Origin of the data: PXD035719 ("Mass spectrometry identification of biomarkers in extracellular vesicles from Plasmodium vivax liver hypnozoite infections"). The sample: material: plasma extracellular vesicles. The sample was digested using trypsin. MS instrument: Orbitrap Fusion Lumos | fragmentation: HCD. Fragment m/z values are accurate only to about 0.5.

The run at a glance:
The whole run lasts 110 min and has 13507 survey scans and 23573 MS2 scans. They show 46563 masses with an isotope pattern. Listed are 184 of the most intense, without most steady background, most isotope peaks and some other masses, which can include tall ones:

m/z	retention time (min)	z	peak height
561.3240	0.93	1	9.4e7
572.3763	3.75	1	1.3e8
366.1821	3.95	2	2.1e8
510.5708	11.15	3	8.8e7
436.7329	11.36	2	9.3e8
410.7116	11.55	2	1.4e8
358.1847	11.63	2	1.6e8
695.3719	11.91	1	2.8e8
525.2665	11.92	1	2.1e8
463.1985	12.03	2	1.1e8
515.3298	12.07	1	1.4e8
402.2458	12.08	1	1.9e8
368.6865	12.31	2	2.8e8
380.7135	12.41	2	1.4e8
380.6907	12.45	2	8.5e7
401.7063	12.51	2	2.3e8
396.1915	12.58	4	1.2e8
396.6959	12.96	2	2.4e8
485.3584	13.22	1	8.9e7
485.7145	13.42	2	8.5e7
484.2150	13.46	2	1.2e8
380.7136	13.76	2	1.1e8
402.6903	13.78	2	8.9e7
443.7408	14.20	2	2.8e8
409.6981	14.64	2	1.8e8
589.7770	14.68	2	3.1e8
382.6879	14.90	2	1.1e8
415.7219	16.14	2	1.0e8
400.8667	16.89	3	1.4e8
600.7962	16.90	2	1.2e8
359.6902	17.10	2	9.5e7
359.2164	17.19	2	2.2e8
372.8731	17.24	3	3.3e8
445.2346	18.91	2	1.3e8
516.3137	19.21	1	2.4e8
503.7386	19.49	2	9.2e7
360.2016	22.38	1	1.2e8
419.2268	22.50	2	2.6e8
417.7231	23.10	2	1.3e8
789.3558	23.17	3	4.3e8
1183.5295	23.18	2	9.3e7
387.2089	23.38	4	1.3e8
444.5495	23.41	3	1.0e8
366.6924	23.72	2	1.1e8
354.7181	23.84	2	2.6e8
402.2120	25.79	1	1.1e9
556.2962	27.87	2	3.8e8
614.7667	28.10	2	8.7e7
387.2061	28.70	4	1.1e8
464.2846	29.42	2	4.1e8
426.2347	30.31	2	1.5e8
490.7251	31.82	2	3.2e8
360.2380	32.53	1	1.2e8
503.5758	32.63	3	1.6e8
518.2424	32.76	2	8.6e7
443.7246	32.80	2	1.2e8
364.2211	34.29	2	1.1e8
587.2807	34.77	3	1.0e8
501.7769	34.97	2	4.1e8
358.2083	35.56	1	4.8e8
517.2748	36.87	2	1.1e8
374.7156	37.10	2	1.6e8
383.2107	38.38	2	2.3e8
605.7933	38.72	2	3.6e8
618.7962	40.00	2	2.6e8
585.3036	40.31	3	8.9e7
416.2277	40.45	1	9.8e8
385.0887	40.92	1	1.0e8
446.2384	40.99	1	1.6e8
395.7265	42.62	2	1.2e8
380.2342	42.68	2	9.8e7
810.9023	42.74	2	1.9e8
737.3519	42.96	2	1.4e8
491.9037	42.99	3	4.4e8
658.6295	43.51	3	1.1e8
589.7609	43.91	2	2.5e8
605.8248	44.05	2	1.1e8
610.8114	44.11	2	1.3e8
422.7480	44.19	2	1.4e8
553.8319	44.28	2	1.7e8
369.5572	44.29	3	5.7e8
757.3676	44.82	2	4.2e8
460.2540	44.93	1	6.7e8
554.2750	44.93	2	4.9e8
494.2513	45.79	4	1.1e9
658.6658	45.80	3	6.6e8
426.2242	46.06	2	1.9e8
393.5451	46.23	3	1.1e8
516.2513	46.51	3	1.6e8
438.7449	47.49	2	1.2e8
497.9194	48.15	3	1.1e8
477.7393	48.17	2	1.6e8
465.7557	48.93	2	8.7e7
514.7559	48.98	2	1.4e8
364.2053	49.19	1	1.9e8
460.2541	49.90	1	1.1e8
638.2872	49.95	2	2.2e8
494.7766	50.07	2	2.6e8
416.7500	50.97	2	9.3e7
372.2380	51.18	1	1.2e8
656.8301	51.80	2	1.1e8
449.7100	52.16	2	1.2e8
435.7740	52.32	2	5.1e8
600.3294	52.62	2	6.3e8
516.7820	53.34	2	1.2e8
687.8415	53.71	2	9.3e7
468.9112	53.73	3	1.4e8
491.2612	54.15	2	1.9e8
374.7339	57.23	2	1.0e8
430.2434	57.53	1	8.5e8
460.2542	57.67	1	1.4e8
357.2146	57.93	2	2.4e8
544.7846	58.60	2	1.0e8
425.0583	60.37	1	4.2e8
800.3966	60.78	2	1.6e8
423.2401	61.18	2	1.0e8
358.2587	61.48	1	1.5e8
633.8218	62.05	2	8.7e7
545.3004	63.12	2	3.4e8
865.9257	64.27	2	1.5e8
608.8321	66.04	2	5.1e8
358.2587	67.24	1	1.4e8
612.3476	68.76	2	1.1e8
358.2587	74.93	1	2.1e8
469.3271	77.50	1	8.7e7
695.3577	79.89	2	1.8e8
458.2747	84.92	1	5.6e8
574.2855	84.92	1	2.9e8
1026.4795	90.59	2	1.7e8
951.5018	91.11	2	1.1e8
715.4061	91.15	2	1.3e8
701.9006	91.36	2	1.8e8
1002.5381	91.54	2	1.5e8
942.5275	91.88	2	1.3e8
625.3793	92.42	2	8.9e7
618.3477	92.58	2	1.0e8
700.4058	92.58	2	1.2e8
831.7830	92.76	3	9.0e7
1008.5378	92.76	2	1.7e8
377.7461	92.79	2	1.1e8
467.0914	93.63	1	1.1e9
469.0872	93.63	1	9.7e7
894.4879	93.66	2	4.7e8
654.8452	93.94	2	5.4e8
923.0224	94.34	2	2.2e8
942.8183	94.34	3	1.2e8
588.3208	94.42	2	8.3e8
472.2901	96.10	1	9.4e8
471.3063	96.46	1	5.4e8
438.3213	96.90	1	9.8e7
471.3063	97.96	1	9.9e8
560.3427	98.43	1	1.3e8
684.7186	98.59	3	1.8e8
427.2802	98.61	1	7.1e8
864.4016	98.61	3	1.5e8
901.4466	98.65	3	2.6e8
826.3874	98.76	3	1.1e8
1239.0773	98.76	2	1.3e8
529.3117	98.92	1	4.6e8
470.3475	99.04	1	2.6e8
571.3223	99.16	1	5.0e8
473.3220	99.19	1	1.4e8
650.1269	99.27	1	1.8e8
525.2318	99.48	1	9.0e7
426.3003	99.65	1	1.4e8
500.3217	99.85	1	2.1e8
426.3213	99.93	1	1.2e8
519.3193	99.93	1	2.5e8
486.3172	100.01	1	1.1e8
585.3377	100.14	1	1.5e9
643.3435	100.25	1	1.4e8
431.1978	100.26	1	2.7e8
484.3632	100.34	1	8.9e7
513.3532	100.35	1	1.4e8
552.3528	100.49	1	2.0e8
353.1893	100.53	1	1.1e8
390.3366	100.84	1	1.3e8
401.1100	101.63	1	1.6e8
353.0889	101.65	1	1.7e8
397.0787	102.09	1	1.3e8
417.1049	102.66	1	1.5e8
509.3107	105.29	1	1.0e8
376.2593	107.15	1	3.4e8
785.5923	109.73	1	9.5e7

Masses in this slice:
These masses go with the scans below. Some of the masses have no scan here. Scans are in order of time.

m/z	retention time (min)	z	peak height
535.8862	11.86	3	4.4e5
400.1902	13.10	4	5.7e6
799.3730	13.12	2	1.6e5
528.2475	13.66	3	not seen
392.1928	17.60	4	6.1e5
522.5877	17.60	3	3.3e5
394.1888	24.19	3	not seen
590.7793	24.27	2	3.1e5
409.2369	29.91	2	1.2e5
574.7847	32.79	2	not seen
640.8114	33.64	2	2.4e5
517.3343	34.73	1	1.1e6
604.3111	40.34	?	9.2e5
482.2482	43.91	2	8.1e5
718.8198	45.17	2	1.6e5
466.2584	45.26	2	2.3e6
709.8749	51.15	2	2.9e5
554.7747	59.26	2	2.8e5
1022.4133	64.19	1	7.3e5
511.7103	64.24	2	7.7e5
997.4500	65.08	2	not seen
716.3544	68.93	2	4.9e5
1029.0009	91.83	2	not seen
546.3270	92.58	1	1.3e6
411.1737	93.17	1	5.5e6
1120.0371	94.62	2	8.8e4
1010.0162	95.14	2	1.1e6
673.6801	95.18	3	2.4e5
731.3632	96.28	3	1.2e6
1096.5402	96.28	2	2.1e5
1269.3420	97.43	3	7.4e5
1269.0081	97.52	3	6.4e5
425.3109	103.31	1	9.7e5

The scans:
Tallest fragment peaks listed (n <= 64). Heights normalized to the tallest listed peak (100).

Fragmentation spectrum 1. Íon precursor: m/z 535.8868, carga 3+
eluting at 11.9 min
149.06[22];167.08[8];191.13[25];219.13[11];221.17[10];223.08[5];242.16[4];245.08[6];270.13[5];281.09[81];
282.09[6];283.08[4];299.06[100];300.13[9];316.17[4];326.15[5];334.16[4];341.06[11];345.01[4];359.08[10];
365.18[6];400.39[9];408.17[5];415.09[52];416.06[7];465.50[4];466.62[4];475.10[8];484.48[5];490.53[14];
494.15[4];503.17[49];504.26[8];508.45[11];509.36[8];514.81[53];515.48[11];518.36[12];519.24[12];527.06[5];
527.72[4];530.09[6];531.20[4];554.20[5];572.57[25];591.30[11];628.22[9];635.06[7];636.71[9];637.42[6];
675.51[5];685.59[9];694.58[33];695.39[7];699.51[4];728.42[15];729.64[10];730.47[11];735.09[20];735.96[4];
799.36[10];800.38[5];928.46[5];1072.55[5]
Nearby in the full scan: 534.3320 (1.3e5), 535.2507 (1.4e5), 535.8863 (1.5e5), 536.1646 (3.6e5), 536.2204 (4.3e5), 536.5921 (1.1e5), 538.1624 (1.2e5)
Peaks accounted for: 728.42: y6; 799.36: y7; 400.39: y7++; 928.46: y8; 1072.55: y10; 572.57: y11++; 636.71: y12++; 694.58: y13++; 219.13: b2; 334.16: b3; 316.17: b3-H2O; 191.13: a2; 508.45: y9++ or b10++; 591.30: y5 or b6; 800.38: y7 13C
Peptide matches:
1. M(ox)ADEAGSEAHREGET, probability 99%

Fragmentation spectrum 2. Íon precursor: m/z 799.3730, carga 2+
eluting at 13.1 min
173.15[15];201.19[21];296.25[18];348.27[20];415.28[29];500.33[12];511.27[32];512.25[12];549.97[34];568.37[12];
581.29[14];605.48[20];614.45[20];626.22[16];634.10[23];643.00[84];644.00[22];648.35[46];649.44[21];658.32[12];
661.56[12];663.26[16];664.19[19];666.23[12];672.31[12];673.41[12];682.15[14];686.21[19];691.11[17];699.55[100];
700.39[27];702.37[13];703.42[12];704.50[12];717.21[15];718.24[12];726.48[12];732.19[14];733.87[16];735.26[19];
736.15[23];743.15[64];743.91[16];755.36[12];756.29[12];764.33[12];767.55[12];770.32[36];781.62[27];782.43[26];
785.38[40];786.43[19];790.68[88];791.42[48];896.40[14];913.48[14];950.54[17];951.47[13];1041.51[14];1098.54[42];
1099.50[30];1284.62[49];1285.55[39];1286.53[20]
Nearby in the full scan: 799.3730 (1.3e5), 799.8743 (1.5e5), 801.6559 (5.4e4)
Peaks accounted for: 348.27: y4; 511.27: y5; 648.35: y6; 785.38: y7; 913.48: y8; 1041.51: y9; 1098.54: y10; 549.97: y10++; 614.45: y11++; 1284.62: y12; 643.00: y12++; 699.55: y13++; 743.15: y14++; 201.19: b2; 500.33: b5; 950.54: b9; 726.48: b14++; 896.40: y8-NH3; 296.25: b3-H2O; 173.15: a2; 790.68: prec-H2O++; 512.25: y5 13C; 649.44: y6 13C; 786.43: y7 13C; 951.47: b9 13C; 1099.50: y10 13C; 1285.55: y12 13C
Peptide matches:
1. LSIGEGQQHHM(diox)GGSK, probability 90%

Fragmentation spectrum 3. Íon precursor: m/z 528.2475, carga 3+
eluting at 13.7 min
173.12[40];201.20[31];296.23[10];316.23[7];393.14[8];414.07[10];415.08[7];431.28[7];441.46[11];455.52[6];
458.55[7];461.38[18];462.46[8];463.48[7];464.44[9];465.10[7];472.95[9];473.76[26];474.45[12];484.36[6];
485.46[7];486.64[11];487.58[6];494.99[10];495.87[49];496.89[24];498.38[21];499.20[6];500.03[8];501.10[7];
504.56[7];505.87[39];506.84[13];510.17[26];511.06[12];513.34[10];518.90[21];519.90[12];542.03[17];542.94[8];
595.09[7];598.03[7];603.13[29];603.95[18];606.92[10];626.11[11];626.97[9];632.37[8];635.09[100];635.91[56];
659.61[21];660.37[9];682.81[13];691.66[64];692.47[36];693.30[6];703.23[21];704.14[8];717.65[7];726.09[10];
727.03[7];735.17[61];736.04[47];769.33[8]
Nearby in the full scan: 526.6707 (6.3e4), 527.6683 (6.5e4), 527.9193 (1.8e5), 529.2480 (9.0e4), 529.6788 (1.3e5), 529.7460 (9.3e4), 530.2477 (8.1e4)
Peaks accounted for: 632.37: y6; 769.33: y7; 606.92: y11++; 635.09: y12++; 691.66: y13++; 735.17: y14++; 201.20: b2; 296.23: b3-H2O; 173.12: a2
Peptide matches:
1. LSIGEGQQ(deam)HHM(ox)GGSK, probability 45%
2. LSIGEGQ(deam)QHHM(ox)GGSK, probability 45%
Too few site-determining ions to place the modification firmly.

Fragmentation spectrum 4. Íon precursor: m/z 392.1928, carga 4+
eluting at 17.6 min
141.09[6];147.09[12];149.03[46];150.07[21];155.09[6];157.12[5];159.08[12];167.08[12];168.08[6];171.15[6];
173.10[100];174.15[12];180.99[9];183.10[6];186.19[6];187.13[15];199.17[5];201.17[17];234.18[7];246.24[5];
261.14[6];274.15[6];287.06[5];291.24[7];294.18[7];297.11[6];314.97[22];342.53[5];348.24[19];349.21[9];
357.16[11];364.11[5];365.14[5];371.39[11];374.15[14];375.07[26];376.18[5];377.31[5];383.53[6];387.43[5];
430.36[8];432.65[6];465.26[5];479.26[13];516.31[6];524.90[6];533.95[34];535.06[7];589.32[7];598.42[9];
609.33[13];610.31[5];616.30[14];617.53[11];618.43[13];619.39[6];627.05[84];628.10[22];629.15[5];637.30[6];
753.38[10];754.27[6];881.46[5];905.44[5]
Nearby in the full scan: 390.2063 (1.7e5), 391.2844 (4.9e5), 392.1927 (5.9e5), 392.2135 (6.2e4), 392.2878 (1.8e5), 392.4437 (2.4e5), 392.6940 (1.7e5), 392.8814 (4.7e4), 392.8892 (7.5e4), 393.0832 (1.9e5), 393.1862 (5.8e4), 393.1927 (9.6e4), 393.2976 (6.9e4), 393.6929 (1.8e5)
Against scan 2, the neutral mass is about 31.99 Da lighter. Recurring here: scan 2's b2 and y4. Shifted by that mass, divided by the ion's charge: that scan's y5 to 479.26, y6 to 616.30, y7 to 753.38, y8 to 881.46, y10++ to 533.95.
Peaks accounted for: 147.09: y1; 234.18: y2; 291.24: y3; 348.24: y4; 479.26: y5; 616.30: y6; 753.38: y7; 881.46: y8; 533.95: y10++; 598.42: y11++; 627.05: y12++; 201.17: b2; 371.39: b4; 274.15: y3-NH3; 183.10: b2-H2O; 173.10: a2; 754.27: y7 13C
Peptide matches:
1. LSIGEGQQHHMGGSK, probability 99%

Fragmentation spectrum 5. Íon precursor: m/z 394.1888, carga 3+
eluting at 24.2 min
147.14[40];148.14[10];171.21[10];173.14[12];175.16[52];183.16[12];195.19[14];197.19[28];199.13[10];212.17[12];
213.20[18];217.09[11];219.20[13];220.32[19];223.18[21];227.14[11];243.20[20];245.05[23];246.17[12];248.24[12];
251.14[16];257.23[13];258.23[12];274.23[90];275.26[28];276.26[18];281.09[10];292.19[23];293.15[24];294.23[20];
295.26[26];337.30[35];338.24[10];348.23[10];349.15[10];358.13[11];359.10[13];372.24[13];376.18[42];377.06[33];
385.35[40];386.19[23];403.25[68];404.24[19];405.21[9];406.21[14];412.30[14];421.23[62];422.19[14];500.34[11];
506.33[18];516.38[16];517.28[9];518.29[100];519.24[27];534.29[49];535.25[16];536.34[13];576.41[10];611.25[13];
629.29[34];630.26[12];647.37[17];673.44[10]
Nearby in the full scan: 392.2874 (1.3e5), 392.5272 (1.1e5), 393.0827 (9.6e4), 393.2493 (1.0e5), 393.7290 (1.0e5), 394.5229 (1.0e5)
Peaks accounted for: 175.16: y1; 274.23: y2; 403.25: y3; 518.29: y4; 647.37: y5; 292.19: b2; 421.23: b3; 534.29: b4; 257.23: y2-NH3; 422.19: b3 13C; 519.24: y4 13C; 535.25: b4 13C
Peptide matches:
1. KM(diox)ELEDEVR, probability 70%

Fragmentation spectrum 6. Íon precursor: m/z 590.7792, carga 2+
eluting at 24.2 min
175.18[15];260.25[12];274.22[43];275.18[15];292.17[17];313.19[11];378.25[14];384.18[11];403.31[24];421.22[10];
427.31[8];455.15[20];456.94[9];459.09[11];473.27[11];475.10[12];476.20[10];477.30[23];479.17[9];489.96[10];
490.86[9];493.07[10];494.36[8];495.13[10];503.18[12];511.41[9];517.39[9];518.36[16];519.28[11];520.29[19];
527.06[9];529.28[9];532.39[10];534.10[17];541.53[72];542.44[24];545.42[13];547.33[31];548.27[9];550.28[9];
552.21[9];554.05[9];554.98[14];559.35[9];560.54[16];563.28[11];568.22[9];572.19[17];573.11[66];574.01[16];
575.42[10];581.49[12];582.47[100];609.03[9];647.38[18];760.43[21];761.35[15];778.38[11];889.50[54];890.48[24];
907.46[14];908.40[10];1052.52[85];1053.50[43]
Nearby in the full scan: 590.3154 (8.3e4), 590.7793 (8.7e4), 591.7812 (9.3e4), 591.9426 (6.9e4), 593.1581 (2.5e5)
Peaks accounted for: 175.18: y1; 274.22: y2; 403.31: y3; 518.36: y4; 647.38: y5; 760.43: y6; 889.50: y7; 1052.52: y8; 292.17: b2; 421.22: b3; 778.38: b6; 907.46: b7; 890.48: y7 13C; 908.40: b7 13C; 1053.50: y8 13C
Peptide matches:
1. KM(diox)ELEDEVR, probability 90%

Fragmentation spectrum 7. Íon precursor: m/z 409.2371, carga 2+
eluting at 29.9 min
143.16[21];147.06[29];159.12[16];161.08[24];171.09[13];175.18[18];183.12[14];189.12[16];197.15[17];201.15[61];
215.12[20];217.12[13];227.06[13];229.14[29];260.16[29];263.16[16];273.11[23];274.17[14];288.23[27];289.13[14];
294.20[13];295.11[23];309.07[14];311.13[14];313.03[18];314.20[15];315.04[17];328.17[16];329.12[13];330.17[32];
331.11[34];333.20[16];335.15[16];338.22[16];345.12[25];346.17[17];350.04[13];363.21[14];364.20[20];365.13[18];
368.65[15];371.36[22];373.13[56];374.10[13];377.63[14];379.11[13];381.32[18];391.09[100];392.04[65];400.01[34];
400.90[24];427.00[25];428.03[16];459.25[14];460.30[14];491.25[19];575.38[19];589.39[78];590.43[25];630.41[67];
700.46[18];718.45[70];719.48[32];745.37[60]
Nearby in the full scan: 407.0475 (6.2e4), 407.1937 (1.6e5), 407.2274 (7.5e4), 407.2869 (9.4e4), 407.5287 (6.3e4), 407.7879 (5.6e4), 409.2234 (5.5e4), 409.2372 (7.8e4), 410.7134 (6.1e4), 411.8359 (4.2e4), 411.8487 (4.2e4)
Peaks accounted for: 147.06: y1; 260.16: y2; 373.13: y3; 589.39: y5; 718.45: y6; 229.14: b2; 201.15: a2; 288.23: a3; 400.01: prec-H2O++; 374.10: y3 13C; 590.43: y5 13C; 719.48: y6 13C
Peptide matches:
1. VESELIK, probability 90%

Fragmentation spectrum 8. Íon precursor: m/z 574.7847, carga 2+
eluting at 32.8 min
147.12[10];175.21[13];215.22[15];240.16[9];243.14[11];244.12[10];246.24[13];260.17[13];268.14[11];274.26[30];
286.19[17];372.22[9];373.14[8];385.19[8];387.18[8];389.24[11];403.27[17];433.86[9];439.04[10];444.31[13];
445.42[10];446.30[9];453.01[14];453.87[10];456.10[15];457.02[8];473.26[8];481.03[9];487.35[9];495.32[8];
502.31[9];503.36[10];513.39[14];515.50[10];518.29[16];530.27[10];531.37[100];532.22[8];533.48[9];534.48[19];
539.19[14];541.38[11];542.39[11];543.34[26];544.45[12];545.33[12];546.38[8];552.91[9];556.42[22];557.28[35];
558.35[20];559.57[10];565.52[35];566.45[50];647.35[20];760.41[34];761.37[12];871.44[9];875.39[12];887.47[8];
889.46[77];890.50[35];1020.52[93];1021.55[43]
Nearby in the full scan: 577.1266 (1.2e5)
Compared with scan 6, the neutral mass is about 31.99 Da lighter. The peaks in common include that scan's y1, y2, y3, y4, y5, y6 and y7. Moved by the same mass: scan 6's b2 to 260.17, b3 to 389.24, b7 to 875.39, y8 to 1020.52.
Peaks accounted for: 175.21: y1; 274.26: y2; 403.27: y3; 518.29: y4; 647.35: y5; 760.41: y6; 889.46: y7; 1020.52: y8; 260.17: b2; 389.24: b3; 502.31: b4; 875.39: b7; 385.19: y3-H2O; 871.44: y7-H2O; 243.14: b2-NH3; 372.22: b3-NH3; 565.52: prec-H2O++; 761.37: y6 13C; 890.50: y7 13C; 1021.55: y8 13C
Peptide matches:
1. KMELEDEVR, probability 99%

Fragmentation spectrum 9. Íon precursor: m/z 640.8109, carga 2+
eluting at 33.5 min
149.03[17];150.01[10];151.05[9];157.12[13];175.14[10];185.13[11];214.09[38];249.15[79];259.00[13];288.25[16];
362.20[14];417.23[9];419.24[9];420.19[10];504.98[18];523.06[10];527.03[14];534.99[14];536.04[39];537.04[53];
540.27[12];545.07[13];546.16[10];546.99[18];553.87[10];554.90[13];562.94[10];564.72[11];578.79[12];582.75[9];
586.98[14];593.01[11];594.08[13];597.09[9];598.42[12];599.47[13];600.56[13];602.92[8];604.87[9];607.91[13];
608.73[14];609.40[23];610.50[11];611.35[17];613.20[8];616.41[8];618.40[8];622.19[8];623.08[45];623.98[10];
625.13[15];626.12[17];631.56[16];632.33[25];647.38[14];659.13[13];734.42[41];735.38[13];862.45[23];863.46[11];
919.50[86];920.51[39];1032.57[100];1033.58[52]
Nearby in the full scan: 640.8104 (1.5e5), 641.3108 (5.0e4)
Peaks accounted for: 175.14: y1; 288.25: y2; 417.23: y3; 647.38: y5; 734.42: y6; 862.45: y7; 919.50: y8; 1032.57: y9; 249.15: b2; 362.20: b3; 419.24: b4; 157.12: y1-H2O; 616.41: b6-H2O; 863.46: y7 13C; 920.51: y8 13C; 1033.58: y9 13C
Peptide matches:
1. TM(ox)LGQSTEEIR, probability 99%

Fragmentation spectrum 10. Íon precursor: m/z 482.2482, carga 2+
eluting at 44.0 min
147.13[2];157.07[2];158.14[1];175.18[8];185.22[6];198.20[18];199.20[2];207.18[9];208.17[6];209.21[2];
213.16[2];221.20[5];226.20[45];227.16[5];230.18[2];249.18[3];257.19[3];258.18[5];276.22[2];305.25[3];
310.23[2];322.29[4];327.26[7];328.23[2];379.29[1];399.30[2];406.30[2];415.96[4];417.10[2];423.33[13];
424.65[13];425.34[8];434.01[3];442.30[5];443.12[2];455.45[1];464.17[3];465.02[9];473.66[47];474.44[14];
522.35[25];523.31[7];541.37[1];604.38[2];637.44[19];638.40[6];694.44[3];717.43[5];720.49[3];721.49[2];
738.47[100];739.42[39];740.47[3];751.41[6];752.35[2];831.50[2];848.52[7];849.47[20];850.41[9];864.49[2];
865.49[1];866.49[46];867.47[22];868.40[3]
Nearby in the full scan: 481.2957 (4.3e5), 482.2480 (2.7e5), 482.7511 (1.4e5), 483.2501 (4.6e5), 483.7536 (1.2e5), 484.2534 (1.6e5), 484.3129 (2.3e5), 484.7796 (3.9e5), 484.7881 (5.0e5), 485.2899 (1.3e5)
Peaks accounted for: 175.18: y1; 322.29: y2; 423.33: y3; 522.35: y4; 637.44: y5; 738.47: y6; 866.49: y7; 226.20: b2; 327.26: b3; 442.30: b4; 541.37: b5; 305.25: y2-NH3; 406.30: y3-NH3; 720.49: y6-H2O; 848.52: y7-H2O; 849.47: y7-NH3; 310.23: b3-NH3; 198.20: a2; 473.66: prec-H2O++; 638.40: y5 13C; 739.42: y6 13C; 850.41: y7-NH3 13C; 867.47: y7 13C
Peptide matches:
1. PQTDVTFR, probability 99%

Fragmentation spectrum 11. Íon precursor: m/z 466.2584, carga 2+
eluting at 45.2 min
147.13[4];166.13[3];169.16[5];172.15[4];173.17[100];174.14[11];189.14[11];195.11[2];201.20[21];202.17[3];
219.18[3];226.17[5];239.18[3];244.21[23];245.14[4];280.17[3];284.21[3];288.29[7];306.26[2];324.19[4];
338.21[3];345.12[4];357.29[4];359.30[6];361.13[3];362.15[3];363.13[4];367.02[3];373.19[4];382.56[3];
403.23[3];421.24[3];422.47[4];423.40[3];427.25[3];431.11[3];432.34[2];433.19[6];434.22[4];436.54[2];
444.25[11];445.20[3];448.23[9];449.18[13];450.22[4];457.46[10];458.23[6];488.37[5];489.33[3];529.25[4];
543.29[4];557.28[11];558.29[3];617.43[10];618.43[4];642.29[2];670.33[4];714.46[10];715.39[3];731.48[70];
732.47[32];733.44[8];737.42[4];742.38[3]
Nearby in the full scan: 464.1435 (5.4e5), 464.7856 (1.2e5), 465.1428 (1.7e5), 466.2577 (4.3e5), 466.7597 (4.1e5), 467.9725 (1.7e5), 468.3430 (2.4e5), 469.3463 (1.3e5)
Peaks accounted for: 147.13: y1; 488.37: y4; 617.43: y5; 731.48: y6; 201.20: b2; 444.25: b4; 714.46: y6-NH3; 427.25: b4-NH3; 173.17: a2; 457.46: prec-H2O++; 445.20: b4 13C; 618.43: y5 13C; 715.39: y6-NH3 13C; 732.47: y6 13C
Peptide matches:
1. LSNEDILK, probability 65%

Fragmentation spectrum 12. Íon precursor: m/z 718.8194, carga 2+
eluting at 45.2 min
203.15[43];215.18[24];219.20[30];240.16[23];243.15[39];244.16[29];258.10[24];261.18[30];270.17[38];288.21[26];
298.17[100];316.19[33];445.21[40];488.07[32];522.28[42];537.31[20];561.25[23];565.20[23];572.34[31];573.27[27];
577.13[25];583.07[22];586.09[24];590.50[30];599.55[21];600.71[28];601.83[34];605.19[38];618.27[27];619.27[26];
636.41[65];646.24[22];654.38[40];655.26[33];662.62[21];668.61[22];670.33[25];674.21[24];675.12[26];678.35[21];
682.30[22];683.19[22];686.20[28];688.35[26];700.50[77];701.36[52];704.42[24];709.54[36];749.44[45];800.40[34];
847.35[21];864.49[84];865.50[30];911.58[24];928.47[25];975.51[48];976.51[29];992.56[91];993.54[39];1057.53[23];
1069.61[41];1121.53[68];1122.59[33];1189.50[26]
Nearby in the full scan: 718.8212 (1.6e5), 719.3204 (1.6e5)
Peaks accounted for: 261.18: y2; 522.28: y4; 636.41: y5; 749.44: y6; 864.49: y7; 992.56: y8; 1121.53: y9; 561.25: y9++; 203.15: b2; 316.19: b3; 445.21: b4; 688.35: b6; 243.15: y2-H2O; 298.17: b3-H2O; 670.33: b6-H2O; 288.21: a3; 618.27: y5-H2O or y10++; 865.50: y7 13C; 993.54: y8 13C; 1122.59: y9 13C
Peptide matches:
1. DSLEQDLNNM(ox)NK, probability 99%

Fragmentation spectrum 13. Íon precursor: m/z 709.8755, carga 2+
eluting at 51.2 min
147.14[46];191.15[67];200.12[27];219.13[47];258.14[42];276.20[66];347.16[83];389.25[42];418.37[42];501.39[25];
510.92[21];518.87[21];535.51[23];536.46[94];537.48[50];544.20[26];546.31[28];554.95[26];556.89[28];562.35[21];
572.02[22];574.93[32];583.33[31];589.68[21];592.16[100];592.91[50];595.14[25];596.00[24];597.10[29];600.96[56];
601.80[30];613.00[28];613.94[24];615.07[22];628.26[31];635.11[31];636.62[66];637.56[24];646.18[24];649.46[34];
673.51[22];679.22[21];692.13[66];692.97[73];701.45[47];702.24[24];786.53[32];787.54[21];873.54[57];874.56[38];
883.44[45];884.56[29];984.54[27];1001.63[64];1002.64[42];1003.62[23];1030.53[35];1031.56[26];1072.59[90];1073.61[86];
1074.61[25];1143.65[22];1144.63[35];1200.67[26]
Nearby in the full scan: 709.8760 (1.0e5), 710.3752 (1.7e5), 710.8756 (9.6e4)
Peaks accounted for: 147.14: y1; 276.20: y2; 389.25: y3; 536.46: y4; 649.46: y5; 786.53: y6; 873.54: y7; 1001.63: y8; 501.39: y8++; 1072.59: y9; 1200.67: y10; 600.96: y10++; 636.62: y11++; 219.13: b2; 347.16: b3; 418.37: b4; 546.31: b5; 883.44: b8; 1030.53: b9; 1143.65: b10; 984.54: y8-NH3; 191.15: a2; 787.54: y6 13C; 874.56: y7 13C; 884.56: b8 13C; 1002.64: y8 13C; 1031.56: b9 13C
Peptide matches:
1. FAQAQSHIFIEK, probability 99%

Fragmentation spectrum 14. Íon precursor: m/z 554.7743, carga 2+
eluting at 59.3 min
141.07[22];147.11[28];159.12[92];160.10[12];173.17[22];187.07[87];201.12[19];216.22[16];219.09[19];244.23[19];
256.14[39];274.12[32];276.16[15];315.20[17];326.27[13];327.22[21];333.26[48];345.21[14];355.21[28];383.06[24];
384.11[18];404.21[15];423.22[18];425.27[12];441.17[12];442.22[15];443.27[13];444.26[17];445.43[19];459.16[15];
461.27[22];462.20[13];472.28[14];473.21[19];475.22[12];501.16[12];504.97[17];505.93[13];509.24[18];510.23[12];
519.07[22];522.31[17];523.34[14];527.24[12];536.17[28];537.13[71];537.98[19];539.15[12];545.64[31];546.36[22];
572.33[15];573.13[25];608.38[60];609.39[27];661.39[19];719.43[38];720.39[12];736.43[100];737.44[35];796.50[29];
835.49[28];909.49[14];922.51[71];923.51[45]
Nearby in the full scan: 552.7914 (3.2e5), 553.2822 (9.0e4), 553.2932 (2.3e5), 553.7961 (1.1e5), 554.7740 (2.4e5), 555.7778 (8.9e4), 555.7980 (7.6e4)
Peaks accounted for: 147.11: y1; 333.26: y2; 461.27: y3; 608.38: y4; 736.43: y5; 835.49: y6; 922.51: y7; 187.07: b2; 274.12: b3; 501.16: b5; 315.20: y2-H2O; 444.26: y3-NH3; 719.43: y5-NH3; 256.14: b3-H2O; 355.21: b4-H2O; 345.21: a4; 545.64: prec-H2O++; 609.39: y4 13C; 720.39: y5-NH3 13C; 737.44: y5 13C; 923.51: y7 13C
Peptide matches:
1. GESVQFQWK, probability 99%

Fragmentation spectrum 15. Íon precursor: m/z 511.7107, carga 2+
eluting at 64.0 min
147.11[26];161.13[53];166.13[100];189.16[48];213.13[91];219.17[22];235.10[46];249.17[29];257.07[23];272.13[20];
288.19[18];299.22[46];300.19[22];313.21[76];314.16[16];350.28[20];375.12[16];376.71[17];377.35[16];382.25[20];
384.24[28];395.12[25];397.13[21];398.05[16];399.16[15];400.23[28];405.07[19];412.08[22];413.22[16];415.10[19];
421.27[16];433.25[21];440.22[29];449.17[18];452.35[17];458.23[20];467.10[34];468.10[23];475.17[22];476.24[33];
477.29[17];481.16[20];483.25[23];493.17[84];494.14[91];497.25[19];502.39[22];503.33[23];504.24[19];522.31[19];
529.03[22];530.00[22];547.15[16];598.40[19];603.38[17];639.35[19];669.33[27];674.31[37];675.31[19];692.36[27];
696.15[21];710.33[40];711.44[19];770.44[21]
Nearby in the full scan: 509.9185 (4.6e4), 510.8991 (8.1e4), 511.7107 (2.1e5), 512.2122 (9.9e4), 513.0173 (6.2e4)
Peaks accounted for: 166.13: y1; 313.21: y2; 384.24: y3; 547.15: y4; 189.16: b2; 476.24: b5; 639.35: b6; 710.33: b7; 272.13: b3-H2O; 458.23: b5-H2O; 692.36: b7-H2O; 161.13: a2; 711.44: b7 13C
Peptide matches:
1. TSTADYAM(ox)F, probability 98%

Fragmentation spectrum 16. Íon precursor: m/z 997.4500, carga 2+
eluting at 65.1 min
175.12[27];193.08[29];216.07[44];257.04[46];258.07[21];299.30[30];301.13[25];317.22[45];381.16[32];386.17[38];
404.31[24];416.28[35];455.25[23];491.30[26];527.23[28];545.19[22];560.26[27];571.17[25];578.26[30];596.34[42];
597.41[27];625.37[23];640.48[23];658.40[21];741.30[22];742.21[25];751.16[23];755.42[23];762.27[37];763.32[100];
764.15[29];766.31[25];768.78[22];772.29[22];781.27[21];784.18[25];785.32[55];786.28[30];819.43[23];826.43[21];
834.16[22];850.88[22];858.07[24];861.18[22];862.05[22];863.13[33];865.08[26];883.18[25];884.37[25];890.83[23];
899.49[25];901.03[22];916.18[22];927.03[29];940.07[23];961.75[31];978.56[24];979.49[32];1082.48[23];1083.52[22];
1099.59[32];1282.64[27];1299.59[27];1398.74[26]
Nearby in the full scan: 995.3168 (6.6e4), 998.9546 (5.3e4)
Peaks accounted for: 193.08: y2; 381.16: y4; 596.34: y6; 766.31: y8; 301.13: b3; 416.28: b4; 545.19: b5; 658.40: b6; 772.29: b7; 1099.59: b10; 1299.59: b12; 1398.74: b13; 175.12: y2-H2O; 491.30: y5-H2O; 527.23: b5-H2O; 755.42: b7-NH3; 1082.48: b10-NH3; 1282.64: b12-NH3
Peptide matches:
1. NSVDELNNNVEAVSQTSSS, probability 99%

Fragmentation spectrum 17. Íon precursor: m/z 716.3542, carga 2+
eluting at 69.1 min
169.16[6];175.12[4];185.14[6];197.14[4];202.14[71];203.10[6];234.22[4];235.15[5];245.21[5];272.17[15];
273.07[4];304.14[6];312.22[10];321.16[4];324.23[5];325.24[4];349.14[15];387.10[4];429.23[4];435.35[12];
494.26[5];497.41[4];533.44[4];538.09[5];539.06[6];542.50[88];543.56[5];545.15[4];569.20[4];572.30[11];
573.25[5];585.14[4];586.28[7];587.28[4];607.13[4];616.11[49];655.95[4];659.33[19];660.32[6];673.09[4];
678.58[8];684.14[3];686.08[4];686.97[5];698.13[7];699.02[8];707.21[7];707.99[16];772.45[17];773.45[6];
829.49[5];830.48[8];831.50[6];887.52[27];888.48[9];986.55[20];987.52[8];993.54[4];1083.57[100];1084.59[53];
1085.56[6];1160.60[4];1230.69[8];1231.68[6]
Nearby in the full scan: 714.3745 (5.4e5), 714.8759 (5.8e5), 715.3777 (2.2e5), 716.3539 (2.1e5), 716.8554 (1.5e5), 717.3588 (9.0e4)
Peaks accounted for: 175.12: y1; 272.17: y2; 435.35: y3; 572.30: y4; 659.33: y5; 772.45: y6; 887.52: y7; 986.55: y8; 1083.57: y9; 542.50: y9++; 1230.69: y10; 616.11: y10++; 202.14: b2; 349.14: b3; 660.32: b6; 773.45: b7; 1160.60: b10; 185.14: b2-NH3; 429.23: b4-NH3; 321.16: a3; 573.25: y4 13C; 888.48: y7 13C; 987.52: y8 13C; 1084.59: y9 13C; 1231.68: y10 13C
Peptide matches:
1. SNFPVDLSHYPR, probability 99%

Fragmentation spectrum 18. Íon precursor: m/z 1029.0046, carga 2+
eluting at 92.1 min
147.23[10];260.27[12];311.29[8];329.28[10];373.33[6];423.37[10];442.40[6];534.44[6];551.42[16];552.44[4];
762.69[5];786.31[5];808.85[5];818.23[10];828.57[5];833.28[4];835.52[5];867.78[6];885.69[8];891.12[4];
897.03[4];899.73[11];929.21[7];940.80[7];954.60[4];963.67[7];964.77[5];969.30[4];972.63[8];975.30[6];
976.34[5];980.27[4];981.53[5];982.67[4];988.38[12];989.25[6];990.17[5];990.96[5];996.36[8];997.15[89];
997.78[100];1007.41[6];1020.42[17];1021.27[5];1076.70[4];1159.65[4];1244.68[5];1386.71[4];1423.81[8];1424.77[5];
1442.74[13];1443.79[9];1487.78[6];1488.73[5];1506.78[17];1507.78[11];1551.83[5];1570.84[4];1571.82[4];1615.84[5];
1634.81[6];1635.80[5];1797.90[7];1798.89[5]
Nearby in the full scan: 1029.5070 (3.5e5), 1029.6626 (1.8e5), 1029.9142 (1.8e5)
Peaks accounted for: 147.23: y1; 260.27: y2; 423.37: y3; 551.42: y4; 835.52: y6; 1386.71: y10; 1487.78: y11; 1615.84: y12; 929.21: y14++; 972.63: y15++; 329.28: b3; 442.40: b4; 981.53: b8; 1506.78: b12; 1634.81: b13; 1797.90: b14; 534.44: y4-NH3; 311.29: b3-H2O; 1020.42: prec-H2O++; 1507.78: b12 13C; 1635.80: b13 13C; 1798.89: b14 13C
Peptide matches:
1. LSQLQTYM(ox)IQFDQYIK and a sodium ion in place of a proton (+21.982 Da), position not fixed by the fragments, probability 90%

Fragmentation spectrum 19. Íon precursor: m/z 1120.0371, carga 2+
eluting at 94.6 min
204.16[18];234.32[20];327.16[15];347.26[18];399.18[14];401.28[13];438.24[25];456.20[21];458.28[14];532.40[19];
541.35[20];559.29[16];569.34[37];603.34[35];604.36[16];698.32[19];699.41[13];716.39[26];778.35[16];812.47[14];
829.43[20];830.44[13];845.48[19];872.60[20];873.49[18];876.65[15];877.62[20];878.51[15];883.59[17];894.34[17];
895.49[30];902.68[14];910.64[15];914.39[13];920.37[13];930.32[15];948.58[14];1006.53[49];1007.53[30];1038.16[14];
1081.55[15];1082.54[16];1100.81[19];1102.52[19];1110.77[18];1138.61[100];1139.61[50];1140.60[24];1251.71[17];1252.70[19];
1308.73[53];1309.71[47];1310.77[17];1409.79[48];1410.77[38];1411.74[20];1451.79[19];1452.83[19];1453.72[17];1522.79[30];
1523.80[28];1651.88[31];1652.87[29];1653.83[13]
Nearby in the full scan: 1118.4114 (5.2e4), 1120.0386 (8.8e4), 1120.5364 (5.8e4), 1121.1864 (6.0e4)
Peaks accounted for: 234.32: y2; 347.26: y3; 532.40: y5; 603.34: y6; 845.48: y8; 1081.55: y10; 1138.61: y11; 1251.71: y12; 1308.73: y13; 1409.79: y14; 1522.79: y15; 1651.88: y16; 716.39: b7; 829.43: b8; 401.28: y4-NH3; 399.18: b4-H2O; 456.20: b5-H2O; 569.34: b6-H2O; 698.32: b7-H2O; 812.47: b8-NH3; 1082.54: b11-H2O; 559.29: a6; 1110.77: prec-H2O++; 604.36: y6 13C; 830.44: b8 13C; 1139.61: y11 13C; 1309.71: y13 13C; 1410.77: y14 13C; 1523.80: y15 13C; 1652.87: y16 13C
Peptide matches:
1. EEGTGIELTGIGSC[+45.9877]EIANALSK at M+1, probability 90%

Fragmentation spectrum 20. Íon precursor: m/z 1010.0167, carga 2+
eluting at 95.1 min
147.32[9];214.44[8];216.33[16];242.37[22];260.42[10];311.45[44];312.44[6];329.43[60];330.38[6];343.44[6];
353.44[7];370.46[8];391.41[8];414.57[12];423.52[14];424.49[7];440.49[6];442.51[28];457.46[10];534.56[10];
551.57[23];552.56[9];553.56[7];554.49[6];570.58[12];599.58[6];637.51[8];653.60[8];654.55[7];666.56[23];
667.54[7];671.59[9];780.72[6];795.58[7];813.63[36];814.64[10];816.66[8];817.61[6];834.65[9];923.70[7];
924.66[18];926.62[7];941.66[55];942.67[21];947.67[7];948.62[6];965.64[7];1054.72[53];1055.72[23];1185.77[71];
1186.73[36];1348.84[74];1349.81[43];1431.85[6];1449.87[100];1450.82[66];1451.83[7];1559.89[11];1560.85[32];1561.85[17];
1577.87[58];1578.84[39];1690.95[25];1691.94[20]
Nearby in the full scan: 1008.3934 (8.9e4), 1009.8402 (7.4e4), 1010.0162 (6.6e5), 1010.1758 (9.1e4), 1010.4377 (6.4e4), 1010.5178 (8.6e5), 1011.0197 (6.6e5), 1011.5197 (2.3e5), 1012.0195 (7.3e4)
Against scan 18, the neutral mass is about 37.98 Da lighter. Shared peaks include scan 18's b3, b4, y1, y2, y3 and y4. Moved by the same mass: scan 18's y10 to 1348.84, y11 to 1449.87, y12 to 1577.87.
Peaks accounted for: 147.32: y1; 260.42: y2; 423.52: y3; 551.57: y4; 666.56: y5; 813.63: y6; 941.66: y7; 1054.72: y8; 1185.77: y9; 1348.84: y10; 1449.87: y11; 1577.87: y12; 1690.95: y13; 329.43: b3; 442.51: b4; 570.58: b5; 671.59: b6; 834.65: b7; 965.64: b8; 242.37: y2-H2O; 795.58: y6-H2O; 923.70: y7-H2O; 924.66: y7-NH3; 1431.85: y11-H2O; 1559.89: y12-H2O; 780.72: y12-H2O++; 311.45: b3-H2O; 653.60: b6-H2O; 816.66: b7-H2O; 947.67: b8-H2O; 414.57: a4; 667.54: y5 13C; 814.64: y6 13C; 942.67: y7 13C; 1055.72: y8 13C; 1186.73: y9 13C; 1349.81: y10 13C; 1450.82: y11 13C; 1578.84: y12 13C; 1691.94: y13 13C
Peptide matches:
1. LSQLQTYMIQFDQYIK, probability 99%

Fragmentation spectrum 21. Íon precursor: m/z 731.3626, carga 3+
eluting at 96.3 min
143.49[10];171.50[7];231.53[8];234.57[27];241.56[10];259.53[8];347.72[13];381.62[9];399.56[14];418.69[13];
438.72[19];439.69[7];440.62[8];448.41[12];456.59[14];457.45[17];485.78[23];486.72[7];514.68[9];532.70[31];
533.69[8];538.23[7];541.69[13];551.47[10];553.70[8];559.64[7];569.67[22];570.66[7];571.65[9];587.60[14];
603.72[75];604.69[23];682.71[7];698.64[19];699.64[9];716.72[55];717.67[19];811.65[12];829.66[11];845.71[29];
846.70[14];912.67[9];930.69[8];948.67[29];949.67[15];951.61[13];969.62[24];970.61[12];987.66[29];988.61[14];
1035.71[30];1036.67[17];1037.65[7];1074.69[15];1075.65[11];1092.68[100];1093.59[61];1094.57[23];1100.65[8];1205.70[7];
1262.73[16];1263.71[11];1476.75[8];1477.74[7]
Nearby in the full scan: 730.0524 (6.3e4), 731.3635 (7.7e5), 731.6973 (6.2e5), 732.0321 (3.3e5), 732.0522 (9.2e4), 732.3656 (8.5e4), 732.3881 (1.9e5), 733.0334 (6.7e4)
Peaks accounted for: 234.57: y2; 418.69: y4; 532.70: y5; 716.72: y7; 845.71: y8; 948.67: y9; 1035.71: y10; 1092.68: y11; 1205.70: y12; 1262.73: y13; 682.71: y14++; 259.53: b2; 587.60: b6; 829.66: b8; 987.66: b10; 1100.65: b11; 1476.75: b15; 538.23: y11-H2O++; 811.65: b8-H2O; 912.67: b9-H2O; 969.62: b10-H2O; 603.72: y12++ or y6; 698.64: y7-H2O or b7-H2O; 533.69: y5 13C; 717.67: y7 13C; 846.70: y8 13C; 949.67: y9 13C; 970.61: b10-H2O 13C; 988.61: b10 13C; 1036.67: y10 13C; 1093.59: y11 13C; 1263.71: y13 13C; 1477.74: b15 13C
Peptide matches:
1. EEGTGIELTGIGSCEIANALSK, probability 90%

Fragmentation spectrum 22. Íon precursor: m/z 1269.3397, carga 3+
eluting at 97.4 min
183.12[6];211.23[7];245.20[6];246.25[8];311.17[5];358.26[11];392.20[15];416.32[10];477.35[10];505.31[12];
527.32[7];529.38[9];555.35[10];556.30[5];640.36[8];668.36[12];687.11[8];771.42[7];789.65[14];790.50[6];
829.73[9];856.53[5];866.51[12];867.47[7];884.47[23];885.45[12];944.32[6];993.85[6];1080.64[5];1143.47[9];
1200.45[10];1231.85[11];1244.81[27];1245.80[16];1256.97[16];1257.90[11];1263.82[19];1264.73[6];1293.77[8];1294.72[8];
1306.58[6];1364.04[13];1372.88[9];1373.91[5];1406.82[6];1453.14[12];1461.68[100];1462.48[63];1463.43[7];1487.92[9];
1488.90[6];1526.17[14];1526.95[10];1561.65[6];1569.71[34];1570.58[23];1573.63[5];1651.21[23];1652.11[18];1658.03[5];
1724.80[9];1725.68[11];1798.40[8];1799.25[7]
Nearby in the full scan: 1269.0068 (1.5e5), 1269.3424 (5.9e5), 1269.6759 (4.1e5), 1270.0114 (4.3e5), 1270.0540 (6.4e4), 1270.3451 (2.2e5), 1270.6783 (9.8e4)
Peaks accounted for: 246.25: y2; 416.32: y4; 529.38: y5; 1244.81: y11; 1372.88: y12; 687.11: y12++; 1487.92: y13; 1658.03: y15; 829.73: y15++; 944.32: y17++; 993.85: y18++; 1143.47: y21++; 1200.45: y22++; 1256.97: y23++; 1364.04: y25++; 1461.68: y27++; 1526.17: y28++; 1569.71: y29++; 1651.21: y30++; 1724.80: y31++; 1798.40: y32++; 1231.85: y33+++; 211.23: b2; 358.26: b3; 505.31: b4; 668.36: b5; 884.47: b7; 1080.64: b9; 1293.77: b11; 1406.82: b12; 866.51: b7-H2O; 183.12: a2; 477.35: a4; 640.36: a5; 856.53: a7; 867.47: b7-H2O 13C; 885.45: b7 13C; 1245.80: y11 13C; 1294.72: b11 13C; 1373.91: y12 13C; 1488.90: y13 13C
Peptide matches:
1. LPFFYSEPVNVLN(deam)GLEVNDAVDKPQEFTIIAVVK, probability 60%
2. LPFFYSEPVNVLNGLEVN(deam)DAVDKPQEFTIIAVVK, probability 30%
Too few site-determining ions to place the modification firmly.

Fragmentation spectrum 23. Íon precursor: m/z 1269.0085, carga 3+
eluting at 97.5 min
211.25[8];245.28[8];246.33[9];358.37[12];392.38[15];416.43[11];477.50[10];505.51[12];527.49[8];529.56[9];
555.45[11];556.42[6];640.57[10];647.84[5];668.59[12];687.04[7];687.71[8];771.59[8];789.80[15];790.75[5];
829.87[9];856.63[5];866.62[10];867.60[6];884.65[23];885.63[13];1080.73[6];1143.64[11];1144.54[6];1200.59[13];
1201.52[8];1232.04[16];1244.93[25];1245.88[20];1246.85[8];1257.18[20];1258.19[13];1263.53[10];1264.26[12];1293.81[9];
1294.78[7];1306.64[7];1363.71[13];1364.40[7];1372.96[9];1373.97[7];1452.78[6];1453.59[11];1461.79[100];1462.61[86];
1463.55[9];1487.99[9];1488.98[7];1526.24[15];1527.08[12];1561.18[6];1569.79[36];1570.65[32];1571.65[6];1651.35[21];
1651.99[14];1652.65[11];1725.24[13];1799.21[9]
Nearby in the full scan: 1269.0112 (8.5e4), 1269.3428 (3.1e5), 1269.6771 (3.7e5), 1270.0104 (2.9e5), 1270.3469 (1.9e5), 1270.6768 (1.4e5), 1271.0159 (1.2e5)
Peaks accounted for: 246.33: y2; 416.43: y4; 529.56: y5; 1244.93: y11; 1372.96: y12; 687.04: y12++; 1487.99: y13; 829.87: y15++; 1200.59: y22++; 1257.18: y23++; 1306.64: y24++; 1363.71: y25++; 1461.79: y27++; 1526.24: y28++; 1569.79: y29++; 1651.35: y30++; 211.25: b2; 358.37: b3; 505.51: b4; 668.59: b5; 884.65: b7; 1080.73: b9; 1293.81: b11; 789.80: b14++; 866.62: b7-H2O; 477.50: a4; 640.57: a5; 856.63: a7; 867.60: b7-H2O 13C; 885.63: b7 13C; 1245.88: y11 13C; 1294.78: b11 13C; 1373.97: y12 13C; 1488.98: y13 13C
Peptide matches:
1. LPFFYSEPVNVLNGLEVNDAVDKPQEFTIIAVVK, probability 99%

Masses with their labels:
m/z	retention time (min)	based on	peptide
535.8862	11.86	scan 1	M(ox)ADEAGSEAHREGET
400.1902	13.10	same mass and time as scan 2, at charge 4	LSIGEGQQHHM(diox)GGSK
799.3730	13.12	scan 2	LSIGEGQQHHM(diox)GGSK
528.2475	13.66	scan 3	LSIGEGQQ(deam)HHM(ox)GGSK (site uncertain)
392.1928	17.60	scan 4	LSIGEGQQHHMGGSK
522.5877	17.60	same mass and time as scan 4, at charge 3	LSIGEGQQHHMGGSK
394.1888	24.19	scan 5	KM(diox)ELEDEVR (uncertain)
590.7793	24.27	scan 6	KM(diox)ELEDEVR
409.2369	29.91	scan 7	VESELIK
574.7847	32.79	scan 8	KMELEDEVR
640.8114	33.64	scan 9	TM(ox)LGQSTEEIR
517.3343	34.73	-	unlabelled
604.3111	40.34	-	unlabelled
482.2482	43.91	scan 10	PQTDVTFR
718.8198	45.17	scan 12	DSLEQDLNNM(ox)NK
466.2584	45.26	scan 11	LSNEDILK (uncertain)
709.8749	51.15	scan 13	FAQAQSHIFIEK
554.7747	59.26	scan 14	GESVQFQWK
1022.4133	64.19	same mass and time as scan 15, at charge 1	TSTADYAM(ox)F
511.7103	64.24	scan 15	TSTADYAM(ox)F
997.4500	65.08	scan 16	NSVDELNNNVEAVSQTSSS
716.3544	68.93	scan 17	SNFPVDLSHYPR
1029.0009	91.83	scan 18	LSQLQTYM(ox)IQFDQYIK and a sodium ion in place of a proton (+21.982 Da), position not fixed by the fragments
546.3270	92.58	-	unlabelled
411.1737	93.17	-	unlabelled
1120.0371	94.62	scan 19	EEGTGIELTGIGSC[+45.9877]EIANALSK at M+1
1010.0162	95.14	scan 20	LSQLQTYMIQFDQYIK
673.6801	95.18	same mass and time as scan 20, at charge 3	LSQLQTYMIQFDQYIK
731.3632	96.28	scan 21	EEGTGIELTGIGSCEIANALSK
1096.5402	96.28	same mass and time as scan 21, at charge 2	EEGTGIELTGIGSCEIANALSK
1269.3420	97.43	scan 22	LPFFYSEPVNVLN(deam)GLEVNDAVDKPQEFTIIAVVK (site uncertain)
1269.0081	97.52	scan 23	LPFFYSEPVNVLNGLEVNDAVDKPQEFTIIAVVK
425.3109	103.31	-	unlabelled